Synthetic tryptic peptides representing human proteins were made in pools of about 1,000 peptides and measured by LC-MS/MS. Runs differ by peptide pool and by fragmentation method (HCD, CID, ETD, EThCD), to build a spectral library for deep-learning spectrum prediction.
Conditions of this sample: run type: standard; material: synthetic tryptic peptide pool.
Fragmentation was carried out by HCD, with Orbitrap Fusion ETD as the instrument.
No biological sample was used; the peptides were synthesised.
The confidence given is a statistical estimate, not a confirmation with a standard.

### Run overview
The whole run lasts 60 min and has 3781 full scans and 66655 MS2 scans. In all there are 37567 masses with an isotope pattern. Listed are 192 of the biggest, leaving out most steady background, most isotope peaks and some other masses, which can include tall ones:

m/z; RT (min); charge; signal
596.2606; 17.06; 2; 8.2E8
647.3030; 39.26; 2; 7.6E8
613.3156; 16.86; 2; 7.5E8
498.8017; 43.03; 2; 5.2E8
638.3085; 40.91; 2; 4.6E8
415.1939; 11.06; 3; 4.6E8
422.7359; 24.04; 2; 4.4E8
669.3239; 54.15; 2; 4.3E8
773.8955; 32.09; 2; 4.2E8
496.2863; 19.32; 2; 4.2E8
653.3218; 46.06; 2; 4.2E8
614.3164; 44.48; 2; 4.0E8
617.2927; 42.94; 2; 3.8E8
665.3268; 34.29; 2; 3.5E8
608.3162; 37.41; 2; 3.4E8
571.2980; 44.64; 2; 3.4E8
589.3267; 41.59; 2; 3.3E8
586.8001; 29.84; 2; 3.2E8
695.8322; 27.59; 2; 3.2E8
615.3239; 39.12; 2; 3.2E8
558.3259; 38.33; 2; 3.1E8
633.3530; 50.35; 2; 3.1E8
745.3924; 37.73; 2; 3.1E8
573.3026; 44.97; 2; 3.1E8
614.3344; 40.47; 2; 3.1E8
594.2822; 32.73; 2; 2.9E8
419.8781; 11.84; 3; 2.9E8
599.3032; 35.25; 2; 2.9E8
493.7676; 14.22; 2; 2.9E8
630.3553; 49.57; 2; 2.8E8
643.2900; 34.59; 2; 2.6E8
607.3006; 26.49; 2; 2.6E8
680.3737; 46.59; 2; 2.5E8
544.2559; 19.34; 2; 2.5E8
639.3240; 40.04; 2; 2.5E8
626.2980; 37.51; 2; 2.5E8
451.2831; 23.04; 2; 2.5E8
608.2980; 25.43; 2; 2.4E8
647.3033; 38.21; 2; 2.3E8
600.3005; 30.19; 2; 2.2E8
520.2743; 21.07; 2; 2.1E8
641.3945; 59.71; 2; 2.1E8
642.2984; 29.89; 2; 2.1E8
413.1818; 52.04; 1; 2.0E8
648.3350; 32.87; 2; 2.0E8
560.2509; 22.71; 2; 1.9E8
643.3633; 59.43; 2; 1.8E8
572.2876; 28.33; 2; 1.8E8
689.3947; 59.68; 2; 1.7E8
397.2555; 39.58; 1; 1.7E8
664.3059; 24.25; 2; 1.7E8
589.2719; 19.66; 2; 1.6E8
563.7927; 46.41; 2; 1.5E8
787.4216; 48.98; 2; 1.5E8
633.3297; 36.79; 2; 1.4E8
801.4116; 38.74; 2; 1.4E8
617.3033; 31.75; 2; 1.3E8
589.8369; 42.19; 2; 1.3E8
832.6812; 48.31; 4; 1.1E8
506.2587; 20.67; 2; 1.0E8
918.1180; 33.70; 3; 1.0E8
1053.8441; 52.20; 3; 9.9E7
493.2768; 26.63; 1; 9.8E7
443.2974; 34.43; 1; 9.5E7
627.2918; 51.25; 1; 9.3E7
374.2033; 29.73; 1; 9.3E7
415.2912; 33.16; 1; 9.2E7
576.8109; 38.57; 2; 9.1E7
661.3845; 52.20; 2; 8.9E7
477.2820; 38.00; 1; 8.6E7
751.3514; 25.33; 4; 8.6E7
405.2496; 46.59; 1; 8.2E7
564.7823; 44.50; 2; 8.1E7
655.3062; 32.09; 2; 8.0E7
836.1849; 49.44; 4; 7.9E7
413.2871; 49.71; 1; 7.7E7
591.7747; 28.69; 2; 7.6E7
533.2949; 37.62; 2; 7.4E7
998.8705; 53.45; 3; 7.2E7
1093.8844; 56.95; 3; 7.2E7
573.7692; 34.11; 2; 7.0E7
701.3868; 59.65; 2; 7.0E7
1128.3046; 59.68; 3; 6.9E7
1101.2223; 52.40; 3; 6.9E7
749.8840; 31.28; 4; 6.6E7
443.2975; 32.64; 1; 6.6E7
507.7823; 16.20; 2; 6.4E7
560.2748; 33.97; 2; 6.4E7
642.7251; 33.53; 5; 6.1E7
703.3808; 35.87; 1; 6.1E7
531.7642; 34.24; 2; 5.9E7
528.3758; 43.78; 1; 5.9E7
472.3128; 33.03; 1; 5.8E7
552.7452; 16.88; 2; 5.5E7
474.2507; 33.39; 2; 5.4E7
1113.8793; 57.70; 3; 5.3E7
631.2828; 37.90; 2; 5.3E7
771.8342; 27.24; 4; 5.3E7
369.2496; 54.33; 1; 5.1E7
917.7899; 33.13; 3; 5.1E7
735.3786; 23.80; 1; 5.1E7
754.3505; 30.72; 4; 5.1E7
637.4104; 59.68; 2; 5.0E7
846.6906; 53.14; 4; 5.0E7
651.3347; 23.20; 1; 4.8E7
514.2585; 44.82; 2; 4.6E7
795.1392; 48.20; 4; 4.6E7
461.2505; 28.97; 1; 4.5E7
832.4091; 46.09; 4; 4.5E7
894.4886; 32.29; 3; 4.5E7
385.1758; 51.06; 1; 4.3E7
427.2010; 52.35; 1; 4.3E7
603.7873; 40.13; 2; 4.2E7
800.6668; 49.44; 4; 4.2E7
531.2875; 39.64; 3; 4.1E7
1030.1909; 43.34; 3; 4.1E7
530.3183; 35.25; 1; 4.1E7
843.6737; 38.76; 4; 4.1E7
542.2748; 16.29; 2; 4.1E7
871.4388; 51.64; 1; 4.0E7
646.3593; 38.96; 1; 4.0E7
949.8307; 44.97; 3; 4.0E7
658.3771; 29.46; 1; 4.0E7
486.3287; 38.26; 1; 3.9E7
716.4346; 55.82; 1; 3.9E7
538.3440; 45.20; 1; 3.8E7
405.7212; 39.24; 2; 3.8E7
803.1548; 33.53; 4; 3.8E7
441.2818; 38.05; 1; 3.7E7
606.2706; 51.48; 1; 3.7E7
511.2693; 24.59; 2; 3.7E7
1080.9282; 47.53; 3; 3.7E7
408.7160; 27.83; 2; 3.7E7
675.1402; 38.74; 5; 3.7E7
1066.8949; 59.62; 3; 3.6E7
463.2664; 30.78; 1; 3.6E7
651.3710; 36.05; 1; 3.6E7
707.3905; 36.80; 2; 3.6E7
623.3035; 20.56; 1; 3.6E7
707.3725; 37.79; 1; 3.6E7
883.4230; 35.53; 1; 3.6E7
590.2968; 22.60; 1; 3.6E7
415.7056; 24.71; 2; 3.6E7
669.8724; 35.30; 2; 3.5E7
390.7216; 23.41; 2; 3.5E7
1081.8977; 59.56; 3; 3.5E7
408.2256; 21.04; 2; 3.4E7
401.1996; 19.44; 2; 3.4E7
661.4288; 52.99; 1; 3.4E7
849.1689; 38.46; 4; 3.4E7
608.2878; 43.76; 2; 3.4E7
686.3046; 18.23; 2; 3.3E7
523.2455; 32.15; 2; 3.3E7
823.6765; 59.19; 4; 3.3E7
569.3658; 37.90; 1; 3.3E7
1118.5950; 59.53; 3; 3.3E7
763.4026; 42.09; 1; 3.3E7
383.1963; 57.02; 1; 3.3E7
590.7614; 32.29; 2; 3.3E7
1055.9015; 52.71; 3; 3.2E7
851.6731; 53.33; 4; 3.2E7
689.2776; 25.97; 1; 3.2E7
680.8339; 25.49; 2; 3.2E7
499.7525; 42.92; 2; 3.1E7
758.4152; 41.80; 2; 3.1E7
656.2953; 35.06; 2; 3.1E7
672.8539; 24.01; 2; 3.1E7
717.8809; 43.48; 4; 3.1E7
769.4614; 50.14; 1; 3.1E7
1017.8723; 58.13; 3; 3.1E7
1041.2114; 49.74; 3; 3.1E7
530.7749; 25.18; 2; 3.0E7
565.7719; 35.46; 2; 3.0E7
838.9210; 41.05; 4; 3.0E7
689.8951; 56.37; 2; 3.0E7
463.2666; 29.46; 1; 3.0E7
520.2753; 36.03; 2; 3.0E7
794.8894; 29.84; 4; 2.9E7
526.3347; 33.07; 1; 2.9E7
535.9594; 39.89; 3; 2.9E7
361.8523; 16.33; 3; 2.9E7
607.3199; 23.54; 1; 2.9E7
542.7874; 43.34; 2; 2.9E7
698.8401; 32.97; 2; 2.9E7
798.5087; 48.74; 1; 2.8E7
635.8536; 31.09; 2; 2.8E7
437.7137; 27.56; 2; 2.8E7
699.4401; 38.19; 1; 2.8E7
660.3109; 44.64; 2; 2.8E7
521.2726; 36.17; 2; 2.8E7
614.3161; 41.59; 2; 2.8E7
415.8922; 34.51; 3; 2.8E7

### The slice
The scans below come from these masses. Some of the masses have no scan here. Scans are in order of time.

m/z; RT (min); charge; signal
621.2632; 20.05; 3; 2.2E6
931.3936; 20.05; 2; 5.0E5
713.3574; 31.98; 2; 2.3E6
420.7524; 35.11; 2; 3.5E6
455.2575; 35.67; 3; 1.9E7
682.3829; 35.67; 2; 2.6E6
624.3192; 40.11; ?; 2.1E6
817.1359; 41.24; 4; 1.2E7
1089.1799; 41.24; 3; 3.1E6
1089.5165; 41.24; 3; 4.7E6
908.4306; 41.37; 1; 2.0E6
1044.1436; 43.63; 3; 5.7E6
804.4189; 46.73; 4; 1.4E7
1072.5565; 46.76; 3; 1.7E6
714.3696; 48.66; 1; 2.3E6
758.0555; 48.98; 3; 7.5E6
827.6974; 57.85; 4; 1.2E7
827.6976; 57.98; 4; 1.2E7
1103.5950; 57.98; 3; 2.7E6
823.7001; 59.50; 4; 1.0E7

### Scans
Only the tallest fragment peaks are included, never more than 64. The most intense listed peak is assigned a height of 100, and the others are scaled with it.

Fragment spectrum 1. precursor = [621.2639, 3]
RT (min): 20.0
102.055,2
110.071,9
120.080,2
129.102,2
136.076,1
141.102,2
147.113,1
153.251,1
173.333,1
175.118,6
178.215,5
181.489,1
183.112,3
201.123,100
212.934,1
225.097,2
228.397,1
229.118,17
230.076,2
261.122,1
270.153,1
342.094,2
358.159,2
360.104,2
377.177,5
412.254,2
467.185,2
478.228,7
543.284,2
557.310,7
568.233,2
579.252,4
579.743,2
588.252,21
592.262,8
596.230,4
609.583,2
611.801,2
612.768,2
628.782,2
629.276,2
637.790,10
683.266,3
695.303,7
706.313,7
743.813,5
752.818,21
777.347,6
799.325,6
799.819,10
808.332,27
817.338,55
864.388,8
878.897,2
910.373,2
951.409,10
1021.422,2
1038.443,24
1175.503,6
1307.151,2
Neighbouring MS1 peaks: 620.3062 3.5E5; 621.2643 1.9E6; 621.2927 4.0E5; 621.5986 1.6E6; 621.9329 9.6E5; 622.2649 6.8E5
Best match: DLEDDVHSSSANNTSDR
Match probability: 99%
Annotation:
ion	m/z
a2	201.123
y15++	817.338
y15-H2O++	808.332
y10	1038.443
y14++	752.818
y11++	588.252
b2	229.118
y12++	637.790
y9	951.409
imm H	110.071
y8	864.388
y5	592.262
y13++	695.303
y6	706.313
y4	478.228
y7	777.347
y1	175.118
y11	1175.503
y3	377.177
y14-H2O++	743.813
y11-H2O++	579.252
y11-NH3++	579.743
y10-NH3	1021.422
int(EDD-H2O)	342.094
b3	358.159
int(HS)	225.097
y12-H2O++	628.782
y12-NH3++	629.276
int(DDVH)	467.185
int(EDD)	360.104
imm E	102.055

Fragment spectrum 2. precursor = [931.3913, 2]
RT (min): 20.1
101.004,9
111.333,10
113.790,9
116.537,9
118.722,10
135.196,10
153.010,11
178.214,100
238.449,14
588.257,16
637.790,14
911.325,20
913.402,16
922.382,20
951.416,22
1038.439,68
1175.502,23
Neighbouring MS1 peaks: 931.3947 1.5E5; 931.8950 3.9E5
Same neutral mass as scan 1, at another charge and at about the same time. The peaks in common include scan 1's y9, y10, y11, y11++ and y12++.
Best match: DLEDDVHSSSANNTSDR
Match probability: 90%
Annotation:
ion	m/z
y10	1038.439
y11	1175.502
y9	951.416
precursor-H2O++	922.382
y11++	588.257
y12++	637.790

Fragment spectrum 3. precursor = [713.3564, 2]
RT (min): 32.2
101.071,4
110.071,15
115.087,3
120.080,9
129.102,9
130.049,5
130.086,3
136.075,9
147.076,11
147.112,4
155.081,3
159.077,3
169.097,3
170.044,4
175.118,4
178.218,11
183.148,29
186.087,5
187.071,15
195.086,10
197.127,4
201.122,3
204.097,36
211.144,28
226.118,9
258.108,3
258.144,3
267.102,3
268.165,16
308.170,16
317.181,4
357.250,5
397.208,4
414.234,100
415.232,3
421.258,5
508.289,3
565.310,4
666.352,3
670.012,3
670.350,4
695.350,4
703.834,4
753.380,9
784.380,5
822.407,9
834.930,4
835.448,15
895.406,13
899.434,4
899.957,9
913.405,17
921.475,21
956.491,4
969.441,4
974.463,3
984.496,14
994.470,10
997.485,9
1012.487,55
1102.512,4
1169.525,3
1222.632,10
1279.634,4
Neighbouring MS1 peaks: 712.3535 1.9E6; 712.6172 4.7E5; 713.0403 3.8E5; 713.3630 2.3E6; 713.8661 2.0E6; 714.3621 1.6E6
Best match: GHILSGTSC[+57.0215]VPLGQ
Match probability: 90%
Annotation:
ion	m/z
y4	414.234
b10	1012.487
y2	204.097
int(PL-CO)	183.148
int(PL)	211.144
b9	913.405
int(PLG)	268.165
b3	308.170
y2-NH3	187.071
imm H	110.071
a10	984.496
b9-H2O	895.406
y1	147.076
b12	1222.632
b10-H2O	994.470
b2	195.086
b8	753.380
y1-NH3	130.049
b4	421.258
y2-H2O	186.087
y3	317.181
b6	565.310
b13	1279.634
int(VP)	197.127
y4-NH3	397.208
imm Q	101.071
int(LSG)	258.144
int(LS)	201.122
y4 M+1	415.232
int(GT)	159.077
b7	666.352
b5	508.289

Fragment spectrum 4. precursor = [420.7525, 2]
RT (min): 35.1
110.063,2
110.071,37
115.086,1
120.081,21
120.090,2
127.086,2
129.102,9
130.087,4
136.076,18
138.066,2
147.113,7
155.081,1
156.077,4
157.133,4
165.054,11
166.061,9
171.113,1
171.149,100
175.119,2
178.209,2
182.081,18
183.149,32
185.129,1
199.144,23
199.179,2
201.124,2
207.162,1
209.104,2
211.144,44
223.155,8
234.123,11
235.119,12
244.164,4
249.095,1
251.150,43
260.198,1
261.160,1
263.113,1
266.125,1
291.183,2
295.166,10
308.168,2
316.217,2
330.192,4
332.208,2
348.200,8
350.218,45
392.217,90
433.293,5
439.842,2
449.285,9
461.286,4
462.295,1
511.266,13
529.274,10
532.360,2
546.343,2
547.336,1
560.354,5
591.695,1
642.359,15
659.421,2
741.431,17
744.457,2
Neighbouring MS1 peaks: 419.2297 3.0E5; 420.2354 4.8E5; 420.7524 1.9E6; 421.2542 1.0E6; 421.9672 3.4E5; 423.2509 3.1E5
Best match: VVLHPLY
Match probability: 99%
Annotation:
ion	m/z
a2	171.149
y3	392.217
int(VLH)	350.218
int(PL)	211.144
int(LH)	251.150
imm H	110.071
int(PL-CO)	183.149
b2	199.144
imm Y	136.076
y1	182.081
y6	741.431
y5	642.359
y4-H2O	511.266
int(HP)	235.119
y2	295.166
y4	529.274
b4	449.285
int(LH-CO)	223.155
int(LHP)	348.200
int(LHPL)	461.286
b5	546.343
b6	659.421
int(LHPL) M+1	462.295

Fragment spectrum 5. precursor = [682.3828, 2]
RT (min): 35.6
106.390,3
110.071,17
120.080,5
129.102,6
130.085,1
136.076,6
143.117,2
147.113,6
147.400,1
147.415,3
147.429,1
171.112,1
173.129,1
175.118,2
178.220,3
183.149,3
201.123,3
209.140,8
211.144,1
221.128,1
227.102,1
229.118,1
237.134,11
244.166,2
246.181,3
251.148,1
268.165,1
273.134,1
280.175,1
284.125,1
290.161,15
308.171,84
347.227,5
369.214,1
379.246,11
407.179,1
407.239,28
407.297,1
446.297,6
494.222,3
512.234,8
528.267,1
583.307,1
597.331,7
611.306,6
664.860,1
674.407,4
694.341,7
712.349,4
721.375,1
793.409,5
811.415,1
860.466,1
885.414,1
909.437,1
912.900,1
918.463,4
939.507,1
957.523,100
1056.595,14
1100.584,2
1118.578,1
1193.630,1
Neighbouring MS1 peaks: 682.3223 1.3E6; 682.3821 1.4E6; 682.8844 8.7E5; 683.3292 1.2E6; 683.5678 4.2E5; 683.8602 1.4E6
Best match: GIHVPADLDVTVK
Match probability: 99%
Annotation:
ion	m/z
y9	957.523
b3	308.171
b4	407.239
imm H	110.071
b3-H2O	290.161
y10	1056.595
int(HV)	237.134
a4	379.246
int(HV-CO)	209.140
int(PADLD)	512.234
y11++	597.331
y1	147.113
y1-H2O	129.102
int(PADLDV)	611.306
y4	446.297
y3	347.227
y6	674.407
b9	918.463
y2	246.181
int(VT)	201.123
b11-H2O	1100.584
a2	143.117
int(PAD)	284.125
int(IH)	251.148
int(DL)	229.118
y8	860.466
y9-H2O	939.507
y1-NH3	130.085
int(VPA)	268.165
b11	1118.578
a3	280.175
int(VT-CO)	173.129
b2	171.112

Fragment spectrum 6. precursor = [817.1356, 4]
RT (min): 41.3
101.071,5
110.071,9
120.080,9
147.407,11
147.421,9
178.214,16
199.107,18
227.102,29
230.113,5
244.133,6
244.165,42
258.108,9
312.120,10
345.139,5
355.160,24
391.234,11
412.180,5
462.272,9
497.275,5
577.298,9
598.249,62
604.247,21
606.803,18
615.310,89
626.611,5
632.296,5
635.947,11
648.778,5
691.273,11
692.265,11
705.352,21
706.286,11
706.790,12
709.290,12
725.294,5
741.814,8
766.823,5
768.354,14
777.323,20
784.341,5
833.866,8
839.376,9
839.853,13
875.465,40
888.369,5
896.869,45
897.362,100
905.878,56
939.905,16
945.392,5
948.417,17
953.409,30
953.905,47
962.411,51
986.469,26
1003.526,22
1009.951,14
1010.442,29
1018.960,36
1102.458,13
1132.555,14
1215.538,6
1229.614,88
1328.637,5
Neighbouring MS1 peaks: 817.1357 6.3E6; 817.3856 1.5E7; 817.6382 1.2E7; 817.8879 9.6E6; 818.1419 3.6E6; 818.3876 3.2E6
Best match: QEAADGHPAMSSHFTQDLLPEQGIQDAFPK
Match probability: 90%
Annotation:
ion	m/z
b17-NH3++	897.362
y11++	615.310
y11	1229.614
b17++	905.878
b18++	962.411
b18-NH3++	953.905
b17-H2O++	896.869
y2	244.165
y8	875.465
b19++	1018.960
b18-H2O++	953.409
b19-NH3++	1010.442
int(PE)	227.102
int(PEQ)	355.160
y9	1003.526
y6	705.352
b17+++	604.247
y11-NH3++	606.803
int(PE-CO)	199.107
y10	1132.555
b19-H2O++	1009.951
b16-NH3++	839.853
b7	709.290
b7-NH3	692.265
y3	391.234
b7-H2O	691.273
b3-NH3	312.120
imm H	110.071
y5	577.298
imm F	120.080
y4	462.272
b2	258.108
b23-H2O++	1215.538
a1	101.071
b14-NH3++	725.294
b15++	784.341
a2	230.113
int(PEQG)	412.180
int(TQD)	345.139

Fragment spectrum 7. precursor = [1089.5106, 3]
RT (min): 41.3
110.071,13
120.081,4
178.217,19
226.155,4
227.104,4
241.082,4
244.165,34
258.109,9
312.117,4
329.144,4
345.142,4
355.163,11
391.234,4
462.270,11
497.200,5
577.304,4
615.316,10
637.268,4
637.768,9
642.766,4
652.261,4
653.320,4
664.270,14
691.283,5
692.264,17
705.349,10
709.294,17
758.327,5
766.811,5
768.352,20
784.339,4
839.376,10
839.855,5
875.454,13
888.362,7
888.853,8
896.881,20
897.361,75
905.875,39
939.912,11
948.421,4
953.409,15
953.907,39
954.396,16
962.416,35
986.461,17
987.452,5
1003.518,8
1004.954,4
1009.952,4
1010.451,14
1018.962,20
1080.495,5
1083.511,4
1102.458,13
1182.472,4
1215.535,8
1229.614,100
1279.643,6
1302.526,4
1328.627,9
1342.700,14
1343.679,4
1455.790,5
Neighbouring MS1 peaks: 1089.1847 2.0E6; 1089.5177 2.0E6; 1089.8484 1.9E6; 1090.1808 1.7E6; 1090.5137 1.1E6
Best match: QEAADGHPAMSSHFTQDLLPEQGIQDAFPK with an M+1 precursor
Match probability: 90%
Annotation:
ion	m/z
y11	1229.614
b17-NH3++	897.361
b18-NH3++	953.907
b17++	905.875
b18++	962.416
y2	244.165
b19++	1018.962
b17-H2O++	896.881
b7-NH3	692.264
b7	709.294
b18-NH3++ M+1	954.396
b18-H2O++	953.409
y12	1342.700
b19-NH3++	1010.451
y8	875.454
imm H	110.071
y4	462.270
int(PEQ)	355.163
y11++	615.316
y6	705.349
b2	258.109
y9	1003.518
b23-H2O++	1215.535
b7-H2O	691.283
b16-NH3++	839.855
b5-H2O	497.200
y13	1455.790
b13-NH3	1302.526
precursor-NH3+++	1083.511
b19-H2O++	1009.952
int(TQD)	345.142
b3	329.144
b2-NH3	241.082
y5	577.304
b15++	784.339
y2-H2O	226.155
b3-NH3	312.117
y3	391.234
int(PEQGIQ)	653.320
imm F	120.081
int(PE)	227.104
b12	1182.472

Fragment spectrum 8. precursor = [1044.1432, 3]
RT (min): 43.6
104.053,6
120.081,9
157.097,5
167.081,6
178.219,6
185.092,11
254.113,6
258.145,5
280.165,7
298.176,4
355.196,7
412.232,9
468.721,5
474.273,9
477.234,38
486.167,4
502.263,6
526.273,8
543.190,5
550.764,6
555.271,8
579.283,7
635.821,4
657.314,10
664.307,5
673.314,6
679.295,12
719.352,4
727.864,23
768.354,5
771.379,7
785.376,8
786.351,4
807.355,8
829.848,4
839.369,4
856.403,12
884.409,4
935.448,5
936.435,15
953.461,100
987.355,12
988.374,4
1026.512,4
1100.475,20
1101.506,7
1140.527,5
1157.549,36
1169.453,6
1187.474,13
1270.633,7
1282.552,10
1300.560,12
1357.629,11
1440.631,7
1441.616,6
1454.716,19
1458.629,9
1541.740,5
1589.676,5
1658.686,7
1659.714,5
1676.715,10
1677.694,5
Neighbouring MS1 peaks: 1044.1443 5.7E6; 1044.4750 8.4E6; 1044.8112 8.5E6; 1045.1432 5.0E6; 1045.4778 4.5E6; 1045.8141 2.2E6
Best match: C[+39.9949]TSPGGSYGHLSIGTMSPSLGFPAQMNHQK
Match probability: 65%
Annotation:
ion	m/z
y8	953.461
y8++	477.234
y10	1157.549
y13++	727.864
y13	1454.716
y8-NH3	936.435
b12	1187.474
b10	987.355
b14++	679.295
y7	856.403
b13	1300.560
int(SP)	185.092
y5	657.314
b17	1676.715
b13-H2O	1282.552
b15	1458.629
imm F	120.081
y3	412.232
y4	526.273
y6	785.376
b15-H2O	1440.631
int(PSLG)	355.196
int(PSL-H2O)	280.165
y14++	771.379
y10++	579.283
y11	1270.633
b17-H2O	1658.686
b12-H2O	1169.453
y9++	550.764
imm M	104.053
b15-H2O M+1	1441.616
int(PSLGF)	502.263
int(SP-H2O)	167.081
y10-NH3	1140.527
y6-NH3	768.354
b17 M+1	1677.694
b6	543.190
y8-NH3++	468.721
int(SP-CO)	157.097
y2-NH3	258.145
b17-H2O M+1	1659.714
y14	1541.740
b16	1589.676
y7-NH3	839.369
b5	486.167
y13-NH3++	719.352
y11++	635.821
b10 M+1	988.374
int(PSL)	298.176
b17-H2O++	829.848

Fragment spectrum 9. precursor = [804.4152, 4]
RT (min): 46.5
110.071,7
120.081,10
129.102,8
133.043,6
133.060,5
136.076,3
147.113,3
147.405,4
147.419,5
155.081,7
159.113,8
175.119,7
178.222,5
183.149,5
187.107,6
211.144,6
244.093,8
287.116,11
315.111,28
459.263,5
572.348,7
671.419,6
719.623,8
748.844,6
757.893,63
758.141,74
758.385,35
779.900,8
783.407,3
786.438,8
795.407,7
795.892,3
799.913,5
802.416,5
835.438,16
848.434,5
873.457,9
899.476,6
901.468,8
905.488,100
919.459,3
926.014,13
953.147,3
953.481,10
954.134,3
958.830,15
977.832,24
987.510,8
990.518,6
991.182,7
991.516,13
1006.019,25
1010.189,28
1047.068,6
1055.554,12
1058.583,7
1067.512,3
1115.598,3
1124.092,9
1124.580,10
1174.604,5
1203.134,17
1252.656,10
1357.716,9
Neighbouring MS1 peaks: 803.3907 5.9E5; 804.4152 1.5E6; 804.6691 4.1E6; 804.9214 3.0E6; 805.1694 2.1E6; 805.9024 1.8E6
Best match: VSPGC[+57.0215]PIVGTHVC[+57.0215]PVRVQQEIDDVIGQVR
Match probability: 99%
Annotation:
ion	m/z
y24+++	905.488
y27++++ M+1	758.141
y27++++	757.893
y27++++ M+2	758.385
y27+++	1010.189
int(PGC[+57.0215])	315.111
y17++	1006.019
y26+++	977.832
y21++	1203.134
y22+++	835.438
y25+++	958.830
y16++	926.014
y18++	1055.554
y19++ M+1	1124.580
y22++	1252.656
y24++	1357.716
y19++	1124.092
y7	786.438
a2	159.113
y8	901.468
int(PG)	155.081
y1	175.119
y5	572.348
imm H	110.071
b17-H2O++	899.476
b2	187.107
y6	671.419
int(PI)	211.144
imm C(cam)	133.043
int(PI-CO)	183.149
y21+++	802.416
y4	459.263
precursor-H2O++++	799.913
y20++	1174.604
y20+++	783.407
b25+++	919.459

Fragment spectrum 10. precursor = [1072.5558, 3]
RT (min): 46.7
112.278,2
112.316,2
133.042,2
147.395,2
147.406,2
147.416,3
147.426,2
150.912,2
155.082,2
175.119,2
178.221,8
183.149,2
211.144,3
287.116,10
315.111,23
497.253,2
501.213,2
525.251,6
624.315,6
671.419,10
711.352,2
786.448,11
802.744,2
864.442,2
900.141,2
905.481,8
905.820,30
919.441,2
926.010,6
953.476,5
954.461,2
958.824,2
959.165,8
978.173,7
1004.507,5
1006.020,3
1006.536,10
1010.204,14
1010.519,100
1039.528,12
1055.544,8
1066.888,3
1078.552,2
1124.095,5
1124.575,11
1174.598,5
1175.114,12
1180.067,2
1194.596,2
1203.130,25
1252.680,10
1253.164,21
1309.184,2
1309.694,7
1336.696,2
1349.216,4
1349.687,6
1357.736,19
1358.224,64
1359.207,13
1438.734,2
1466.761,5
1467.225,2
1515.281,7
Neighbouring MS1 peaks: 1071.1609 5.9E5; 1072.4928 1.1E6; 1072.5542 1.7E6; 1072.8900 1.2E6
Best match: VSPGC[+57.0215]PIVGTHVC[+57.0215]PVRVQQEIDDVIGQVR with an M+1 precursor
Match probability: 90%
Annotation:
ion	m/z
y24++ M+1	1358.224
y21++	1203.130
int(PGC[+57.0215])	315.111
y22++ M+1	1253.164
y24++	1357.736
y20++ M+1	1175.114
y7	786.448
y22++	1252.680
y6	671.419
y17++ M+1	1006.536
y18++	1055.544
y23++ M+1	1309.694
y16++	926.010
int(PGC[+57.0215]PI)	525.251
int(PGC[+57.0215]PIV)	624.315
y19++	1124.095
y20++	1174.598
y24-NH3++	1349.216
y17++	1006.020
y23++	1309.184
b5	501.213
y1	175.119
y21-NH3++	1194.596
b7	711.352
imm C(cam)	133.042

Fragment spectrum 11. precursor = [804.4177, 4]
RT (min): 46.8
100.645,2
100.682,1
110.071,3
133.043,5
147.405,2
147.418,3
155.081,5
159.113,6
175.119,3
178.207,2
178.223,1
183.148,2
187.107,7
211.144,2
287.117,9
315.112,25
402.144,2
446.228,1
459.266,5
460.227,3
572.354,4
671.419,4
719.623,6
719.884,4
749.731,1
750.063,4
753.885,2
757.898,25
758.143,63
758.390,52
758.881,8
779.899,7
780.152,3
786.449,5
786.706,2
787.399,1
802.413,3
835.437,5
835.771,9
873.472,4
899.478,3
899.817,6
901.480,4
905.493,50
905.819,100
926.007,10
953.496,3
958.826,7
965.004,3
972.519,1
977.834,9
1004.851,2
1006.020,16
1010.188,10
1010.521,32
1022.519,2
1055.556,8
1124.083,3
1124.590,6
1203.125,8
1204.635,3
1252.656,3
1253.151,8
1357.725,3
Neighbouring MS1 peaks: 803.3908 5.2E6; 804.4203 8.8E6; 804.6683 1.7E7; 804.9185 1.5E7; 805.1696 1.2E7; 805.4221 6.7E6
Same precursor as scan 9 and at about the same time. The peaks in common include that scan's y22++, y22+++, y24++, y24+++, y25+++, y26+++, y27+++ and y27++++.
Best match: VSPGC[+57.0215]PIVGTHVC[+57.0215]PVRVQQEIDDVIGQVR
Match probability: 99%
Annotation:
ion	m/z
y24+++ M+1	905.819
y27++++ M+1	758.143
y27++++ M+2	758.390
y24+++	905.493
y27+++ M+1	1010.521
y27++++	757.898
int(PGC[+57.0215])	315.112
y17++	1006.020
y27+++	1010.188
y16++	926.007
y22+++ M+1	835.771
y26+++	977.834
y21++	1203.125
y18++	1055.556
y22++ M+1	1253.151
y25+++	958.826
b2	187.107
a2	159.113
y19++ M+1	1124.590
y22+++	835.437
imm C(cam)	133.043
y4	459.266
y7	786.449
y8	901.480
y6	671.419
y5	572.354
y21+++	802.413
y24++	1357.725
y19++	1124.083
y22++	1252.656
imm H	110.071
b17-H2O++	899.478
y1	175.119
int(SPGC[+57.0215])	402.144
y19+++	749.731

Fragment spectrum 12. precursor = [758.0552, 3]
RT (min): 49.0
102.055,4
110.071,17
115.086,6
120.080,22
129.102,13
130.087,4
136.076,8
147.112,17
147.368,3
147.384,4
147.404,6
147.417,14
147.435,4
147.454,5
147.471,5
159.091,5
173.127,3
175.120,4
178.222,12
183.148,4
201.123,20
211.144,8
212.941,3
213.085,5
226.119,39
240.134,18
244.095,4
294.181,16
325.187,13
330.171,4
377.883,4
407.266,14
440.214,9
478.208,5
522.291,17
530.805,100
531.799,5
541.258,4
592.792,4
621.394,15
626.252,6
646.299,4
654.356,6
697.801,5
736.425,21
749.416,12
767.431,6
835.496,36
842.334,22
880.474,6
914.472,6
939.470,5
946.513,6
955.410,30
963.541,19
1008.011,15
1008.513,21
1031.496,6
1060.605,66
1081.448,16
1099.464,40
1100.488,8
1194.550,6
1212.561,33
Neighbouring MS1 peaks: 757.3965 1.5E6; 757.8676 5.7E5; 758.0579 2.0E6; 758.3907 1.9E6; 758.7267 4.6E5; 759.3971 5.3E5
Best match: GSLPEDHFSELPQVDTILFK
Match probability: 99%
Annotation:
ion	m/z
y9++	530.805
y9	1060.605
b10	1099.464
int(PQ)	226.119
y7	835.496
b11	1212.561
imm F	120.080
y6	736.425
y17++ M+1	1008.513
int(SL)	201.123
y8	963.541
b3-H2O	240.134
imm H	110.071
y1	147.112
y9-NH3++	522.291
y2	294.181
b10-H2O	1081.448
y17++	1008.011
y5	621.394
y3	407.266
int(PQV)	325.187
y1-H2O	129.102
int(PQVD)	440.214
int(LP)	211.144
y8-NH3	946.513
b11-H2O	1194.550
int(PEDHF)	626.252
int(LP-CO)	183.148
imm E	102.055
int(PQVDT)	541.258
b12-H2O++	646.299
y1-NH3	130.087
int(SEL)	330.171
int(SL-CO)	173.127

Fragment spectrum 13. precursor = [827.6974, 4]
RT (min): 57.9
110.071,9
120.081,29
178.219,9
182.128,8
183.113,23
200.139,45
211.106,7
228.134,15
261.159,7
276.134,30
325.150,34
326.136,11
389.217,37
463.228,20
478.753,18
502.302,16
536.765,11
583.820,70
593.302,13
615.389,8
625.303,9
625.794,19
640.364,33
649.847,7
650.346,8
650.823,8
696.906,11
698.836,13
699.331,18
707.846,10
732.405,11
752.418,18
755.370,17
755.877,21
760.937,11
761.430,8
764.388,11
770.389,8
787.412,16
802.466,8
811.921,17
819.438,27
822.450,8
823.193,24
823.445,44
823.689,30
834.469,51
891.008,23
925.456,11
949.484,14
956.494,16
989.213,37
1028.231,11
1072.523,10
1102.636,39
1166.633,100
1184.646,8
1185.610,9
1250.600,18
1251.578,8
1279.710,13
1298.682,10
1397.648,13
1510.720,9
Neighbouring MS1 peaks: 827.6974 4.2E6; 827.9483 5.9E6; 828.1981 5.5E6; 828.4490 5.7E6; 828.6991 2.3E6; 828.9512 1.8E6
Best match: QVDPPLHGPPNDFLIFQIIPLHSLSIM[+15.9949]PR
Match probability: 99%
Annotation:
ion	m/z
y10	1166.633
y10++	583.820
y14++	834.469
a2	200.139
precursor-NH3++++	823.445
y10-CH4SO	1102.636
y26+++	989.213
int(IFQ)	389.217
b3-H2O	325.150
y11++	640.364
precursor-NH3++++ M+1	823.689
int(FQ)	276.134
imm F	120.081
y7	819.438
precursor-H2O++++	823.193
y15++	891.008
b14-NH3++	755.877
b12-NH3++	625.794
b13-NH3++	699.331
b12-NH3	1250.600
y13-NH3++	752.418
y8++	478.753
b14-H2O++	755.370
b15-H2O++	811.921
y8	956.494
b7	787.412
int(LIFQ)	502.302
b2	228.134
b17-H2O++	949.484
y11	1279.710
b13-H2O++	698.836
b13-NH3	1397.648
b14++	764.388
y6	732.405
y12++	696.906
y13++	760.937
b3-NH3	326.136
b13++	707.846
imm H	110.071
b14-NH3	1510.720
b12-H2O++	625.303
b7-NH3	770.389
y14-CH4SO++	802.466
y13++ M+1	761.430
b6	650.346
b2-NH3	211.106
int(FL)	261.159

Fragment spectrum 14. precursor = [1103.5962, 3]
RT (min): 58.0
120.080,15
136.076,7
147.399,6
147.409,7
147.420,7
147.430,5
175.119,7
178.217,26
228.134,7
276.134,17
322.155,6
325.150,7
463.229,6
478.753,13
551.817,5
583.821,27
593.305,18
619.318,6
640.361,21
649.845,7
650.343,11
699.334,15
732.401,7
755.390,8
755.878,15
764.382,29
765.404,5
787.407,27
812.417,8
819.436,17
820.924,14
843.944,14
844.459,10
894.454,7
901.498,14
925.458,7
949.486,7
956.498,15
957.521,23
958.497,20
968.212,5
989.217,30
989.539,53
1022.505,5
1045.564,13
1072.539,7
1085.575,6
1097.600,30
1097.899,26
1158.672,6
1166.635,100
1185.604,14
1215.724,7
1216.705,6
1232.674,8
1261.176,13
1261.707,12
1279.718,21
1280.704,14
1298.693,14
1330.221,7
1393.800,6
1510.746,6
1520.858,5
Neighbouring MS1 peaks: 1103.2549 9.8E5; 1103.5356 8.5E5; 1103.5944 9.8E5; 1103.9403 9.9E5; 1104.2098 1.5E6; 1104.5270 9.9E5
Best match: QVDPPLHGPPNDFLIFQIIPLHSLSIM[+15.9949]PR with an M+1 precursor
Match probability: 99%
Annotation:
ion	m/z
y10	1166.635
y26+++ M+1	989.539
y26+++	989.217
b14++	764.382
b7	787.407
y10++	583.821
y11	1279.718
y11++	640.361
b17++	958.497
y7	819.436
int(FQ)	276.134
imm F	120.080
y8	956.498
b13-NH3++	699.334
b15++	820.924
y11 M+1	1280.704
y8++	478.753
y22++	1261.176
y11-H2O	1261.707
b6	650.343
b15-NH3++	812.417
y21++	1232.674
b16++	894.454
b17-H2O++	949.486
y1	175.119
b3-H2O	325.150
y11-CH4SO	1215.724
b2	228.134
y6	732.401
y5	619.318
b14-NH3	1510.746
y13	1520.858
y10-CH4SO++	551.817

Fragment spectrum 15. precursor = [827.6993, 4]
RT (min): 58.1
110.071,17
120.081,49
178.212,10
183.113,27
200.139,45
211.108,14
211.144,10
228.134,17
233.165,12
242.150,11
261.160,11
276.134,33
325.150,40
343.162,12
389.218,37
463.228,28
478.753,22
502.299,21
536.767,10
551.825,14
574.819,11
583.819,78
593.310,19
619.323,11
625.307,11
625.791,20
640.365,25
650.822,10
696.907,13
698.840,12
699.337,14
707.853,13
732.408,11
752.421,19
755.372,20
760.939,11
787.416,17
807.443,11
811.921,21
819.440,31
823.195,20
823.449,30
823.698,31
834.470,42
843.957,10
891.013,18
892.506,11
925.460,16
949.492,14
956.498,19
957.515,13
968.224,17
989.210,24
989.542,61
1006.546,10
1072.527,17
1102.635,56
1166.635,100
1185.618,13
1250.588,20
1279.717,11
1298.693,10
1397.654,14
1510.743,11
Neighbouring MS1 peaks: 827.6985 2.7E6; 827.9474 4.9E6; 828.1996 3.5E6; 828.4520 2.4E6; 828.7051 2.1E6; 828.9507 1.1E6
The same precursor as scan 13 and at about the same time. Recurring here: that scan's y10++, y11, y11++, y12++, y13++, y14++, y15++ and y26+++.
Best match: QVDPPLHGPPNDFLIFQIIPLHSLSIM[+15.9949]PR
Match probability: 99%
Annotation:
ion	m/z
y10	1166.635
y10++	583.819
y26+++ M+1	989.542
y10-CH4SO	1102.635
imm F	120.081
a2	200.139
y14++	834.470
b3-H2O	325.150
int(IFQ)	389.218
int(FQ)	276.134
y7	819.440
precursor-NH3++++ M+1	823.698
precursor-NH3++++	823.449
y11++	640.365
y26+++	989.210
y8++	478.753
b15-H2O++	811.921
int(LIFQ)	502.299
b14-H2O++	755.372
precursor-H2O++++	823.195
b12-NH3++	625.791
b12-NH3	1250.588
y13-NH3++	752.421
y8	956.498
y15++	891.013
imm H	110.071
b2	228.134
b7	787.416
b17-H2O++	949.492
b13-NH3	1397.654
b13-H2O++ M+1	699.337
b2-NH3	211.108
y10-CH4SO++	551.825
y8 M+1	957.515
y12++	696.907
b13-H2O++	698.840
int(FL-CO)	233.165
b3	343.162
y11	1279.717
y13++	760.939
y6	732.408
y5	619.323
int(FL)	261.160
y8-CH4SO	892.506
y10-H2O++	574.819
b12-H2O++	625.307
int(QI)	242.150
b14-NH3	1510.743
int(PL)	211.144

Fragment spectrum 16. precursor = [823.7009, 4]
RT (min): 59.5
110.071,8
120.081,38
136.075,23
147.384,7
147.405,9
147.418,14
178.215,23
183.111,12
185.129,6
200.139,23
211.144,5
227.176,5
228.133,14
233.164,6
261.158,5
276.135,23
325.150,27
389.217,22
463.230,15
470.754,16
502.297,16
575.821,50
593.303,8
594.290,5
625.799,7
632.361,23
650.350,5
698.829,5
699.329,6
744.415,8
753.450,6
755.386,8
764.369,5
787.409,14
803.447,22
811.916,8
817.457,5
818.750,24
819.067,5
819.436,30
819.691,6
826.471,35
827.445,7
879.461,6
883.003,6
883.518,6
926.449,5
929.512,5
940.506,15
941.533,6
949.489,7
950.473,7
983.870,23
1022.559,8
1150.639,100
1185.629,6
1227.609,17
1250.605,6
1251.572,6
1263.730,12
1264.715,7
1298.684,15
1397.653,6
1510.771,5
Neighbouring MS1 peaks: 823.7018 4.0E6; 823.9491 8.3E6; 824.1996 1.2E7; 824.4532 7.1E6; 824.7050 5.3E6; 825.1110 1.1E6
Relative to scan 13, the neutral mass is about 15.99 Da lighter. Recurring here: scan 13's b2, b6 and b7. Moved by the same mass, divided by the ion's charge: that scan's y7 to 803.447, y8 to 940.506, y8++ to 470.754, y10 to 1150.639, y10++ to 575.821.
Best match: QVDPPLHGPPNDFLIFQIIPLHSLSIMPR
Match probability: 90%
Annotation:
ion	m/z
y10	1150.639
y10++	575.821
imm F	120.081
y14++	826.471
precursor-NH3++++	819.436
b3-H2O	325.150
a2	200.139
y11++	632.361
int(FQ)	276.135
y26+++	983.870
int(IFQ)	389.217
y7	803.447
y13+++	502.297
y8++	470.754
y8	940.506
b2	228.133
b7	787.409
y11	1263.730
imm H	110.071
b15-H2O++	811.916
y13-NH3++	744.415
b14-H2O++	755.386
y11 M+1	1264.715
b17-H2O++	949.489
b12-NH3++	625.799
b12-NH3	1250.605
y15++ M+1	883.518
b13-NH3	1397.653
b13-NH3++	699.329
precursor-NH3++++ M+1	819.691
y15++	883.003
int(FL-CO)	233.164
b13-H2O++	698.829
b6	650.350
int(LI)	227.176
int(PL)	211.144
int(FL)	261.158
b14++	764.369
y14-H2O++	817.457
b27++	1510.771

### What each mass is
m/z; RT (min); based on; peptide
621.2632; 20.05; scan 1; DLEDDVHSSSANNTSDR
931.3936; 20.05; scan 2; DLEDDVHSSSANNTSDR
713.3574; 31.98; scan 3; GHILSGTSC[+57.0215]VPLGQ
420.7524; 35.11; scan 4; VVLHPLY
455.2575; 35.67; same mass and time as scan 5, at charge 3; GIHVPADLDVTVK
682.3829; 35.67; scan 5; GIHVPADLDVTVK
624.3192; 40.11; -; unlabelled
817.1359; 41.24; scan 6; QEAADGHPAMSSHFTQDLLPEQGIQDAFPK
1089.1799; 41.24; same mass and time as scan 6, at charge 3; QEAADGHPAMSSHFTQDLLPEQGIQDAFPK
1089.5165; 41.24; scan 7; QEAADGHPAMSSHFTQDLLPEQGIQDAFPK with an M+1 precursor
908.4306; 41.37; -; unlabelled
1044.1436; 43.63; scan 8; C[+39.9949]TSPGGSYGHLSIGTMSPSLGFPAQMNHQK (uncertain)
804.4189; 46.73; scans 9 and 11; VSPGC[+57.0215]PIVGTHVC[+57.0215]PVRVQQEIDDVIGQVR
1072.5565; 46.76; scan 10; VSPGC[+57.0215]PIVGTHVC[+57.0215]PVRVQQEIDDVIGQVR with an M+1 precursor
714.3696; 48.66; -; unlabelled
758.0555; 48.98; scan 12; GSLPEDHFSELPQVDTILFK
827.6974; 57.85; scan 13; QVDPPLHGPPNDFLIFQIIPLHSLSIM[+15.9949]PR
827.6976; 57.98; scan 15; QVDPPLHGPPNDFLIFQIIPLHSLSIM[+15.9949]PR
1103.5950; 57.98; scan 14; QVDPPLHGPPNDFLIFQIIPLHSLSIM[+15.9949]PR with an M+1 precursor
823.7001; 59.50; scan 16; QVDPPLHGPPNDFLIFQIIPLHSLSIMPR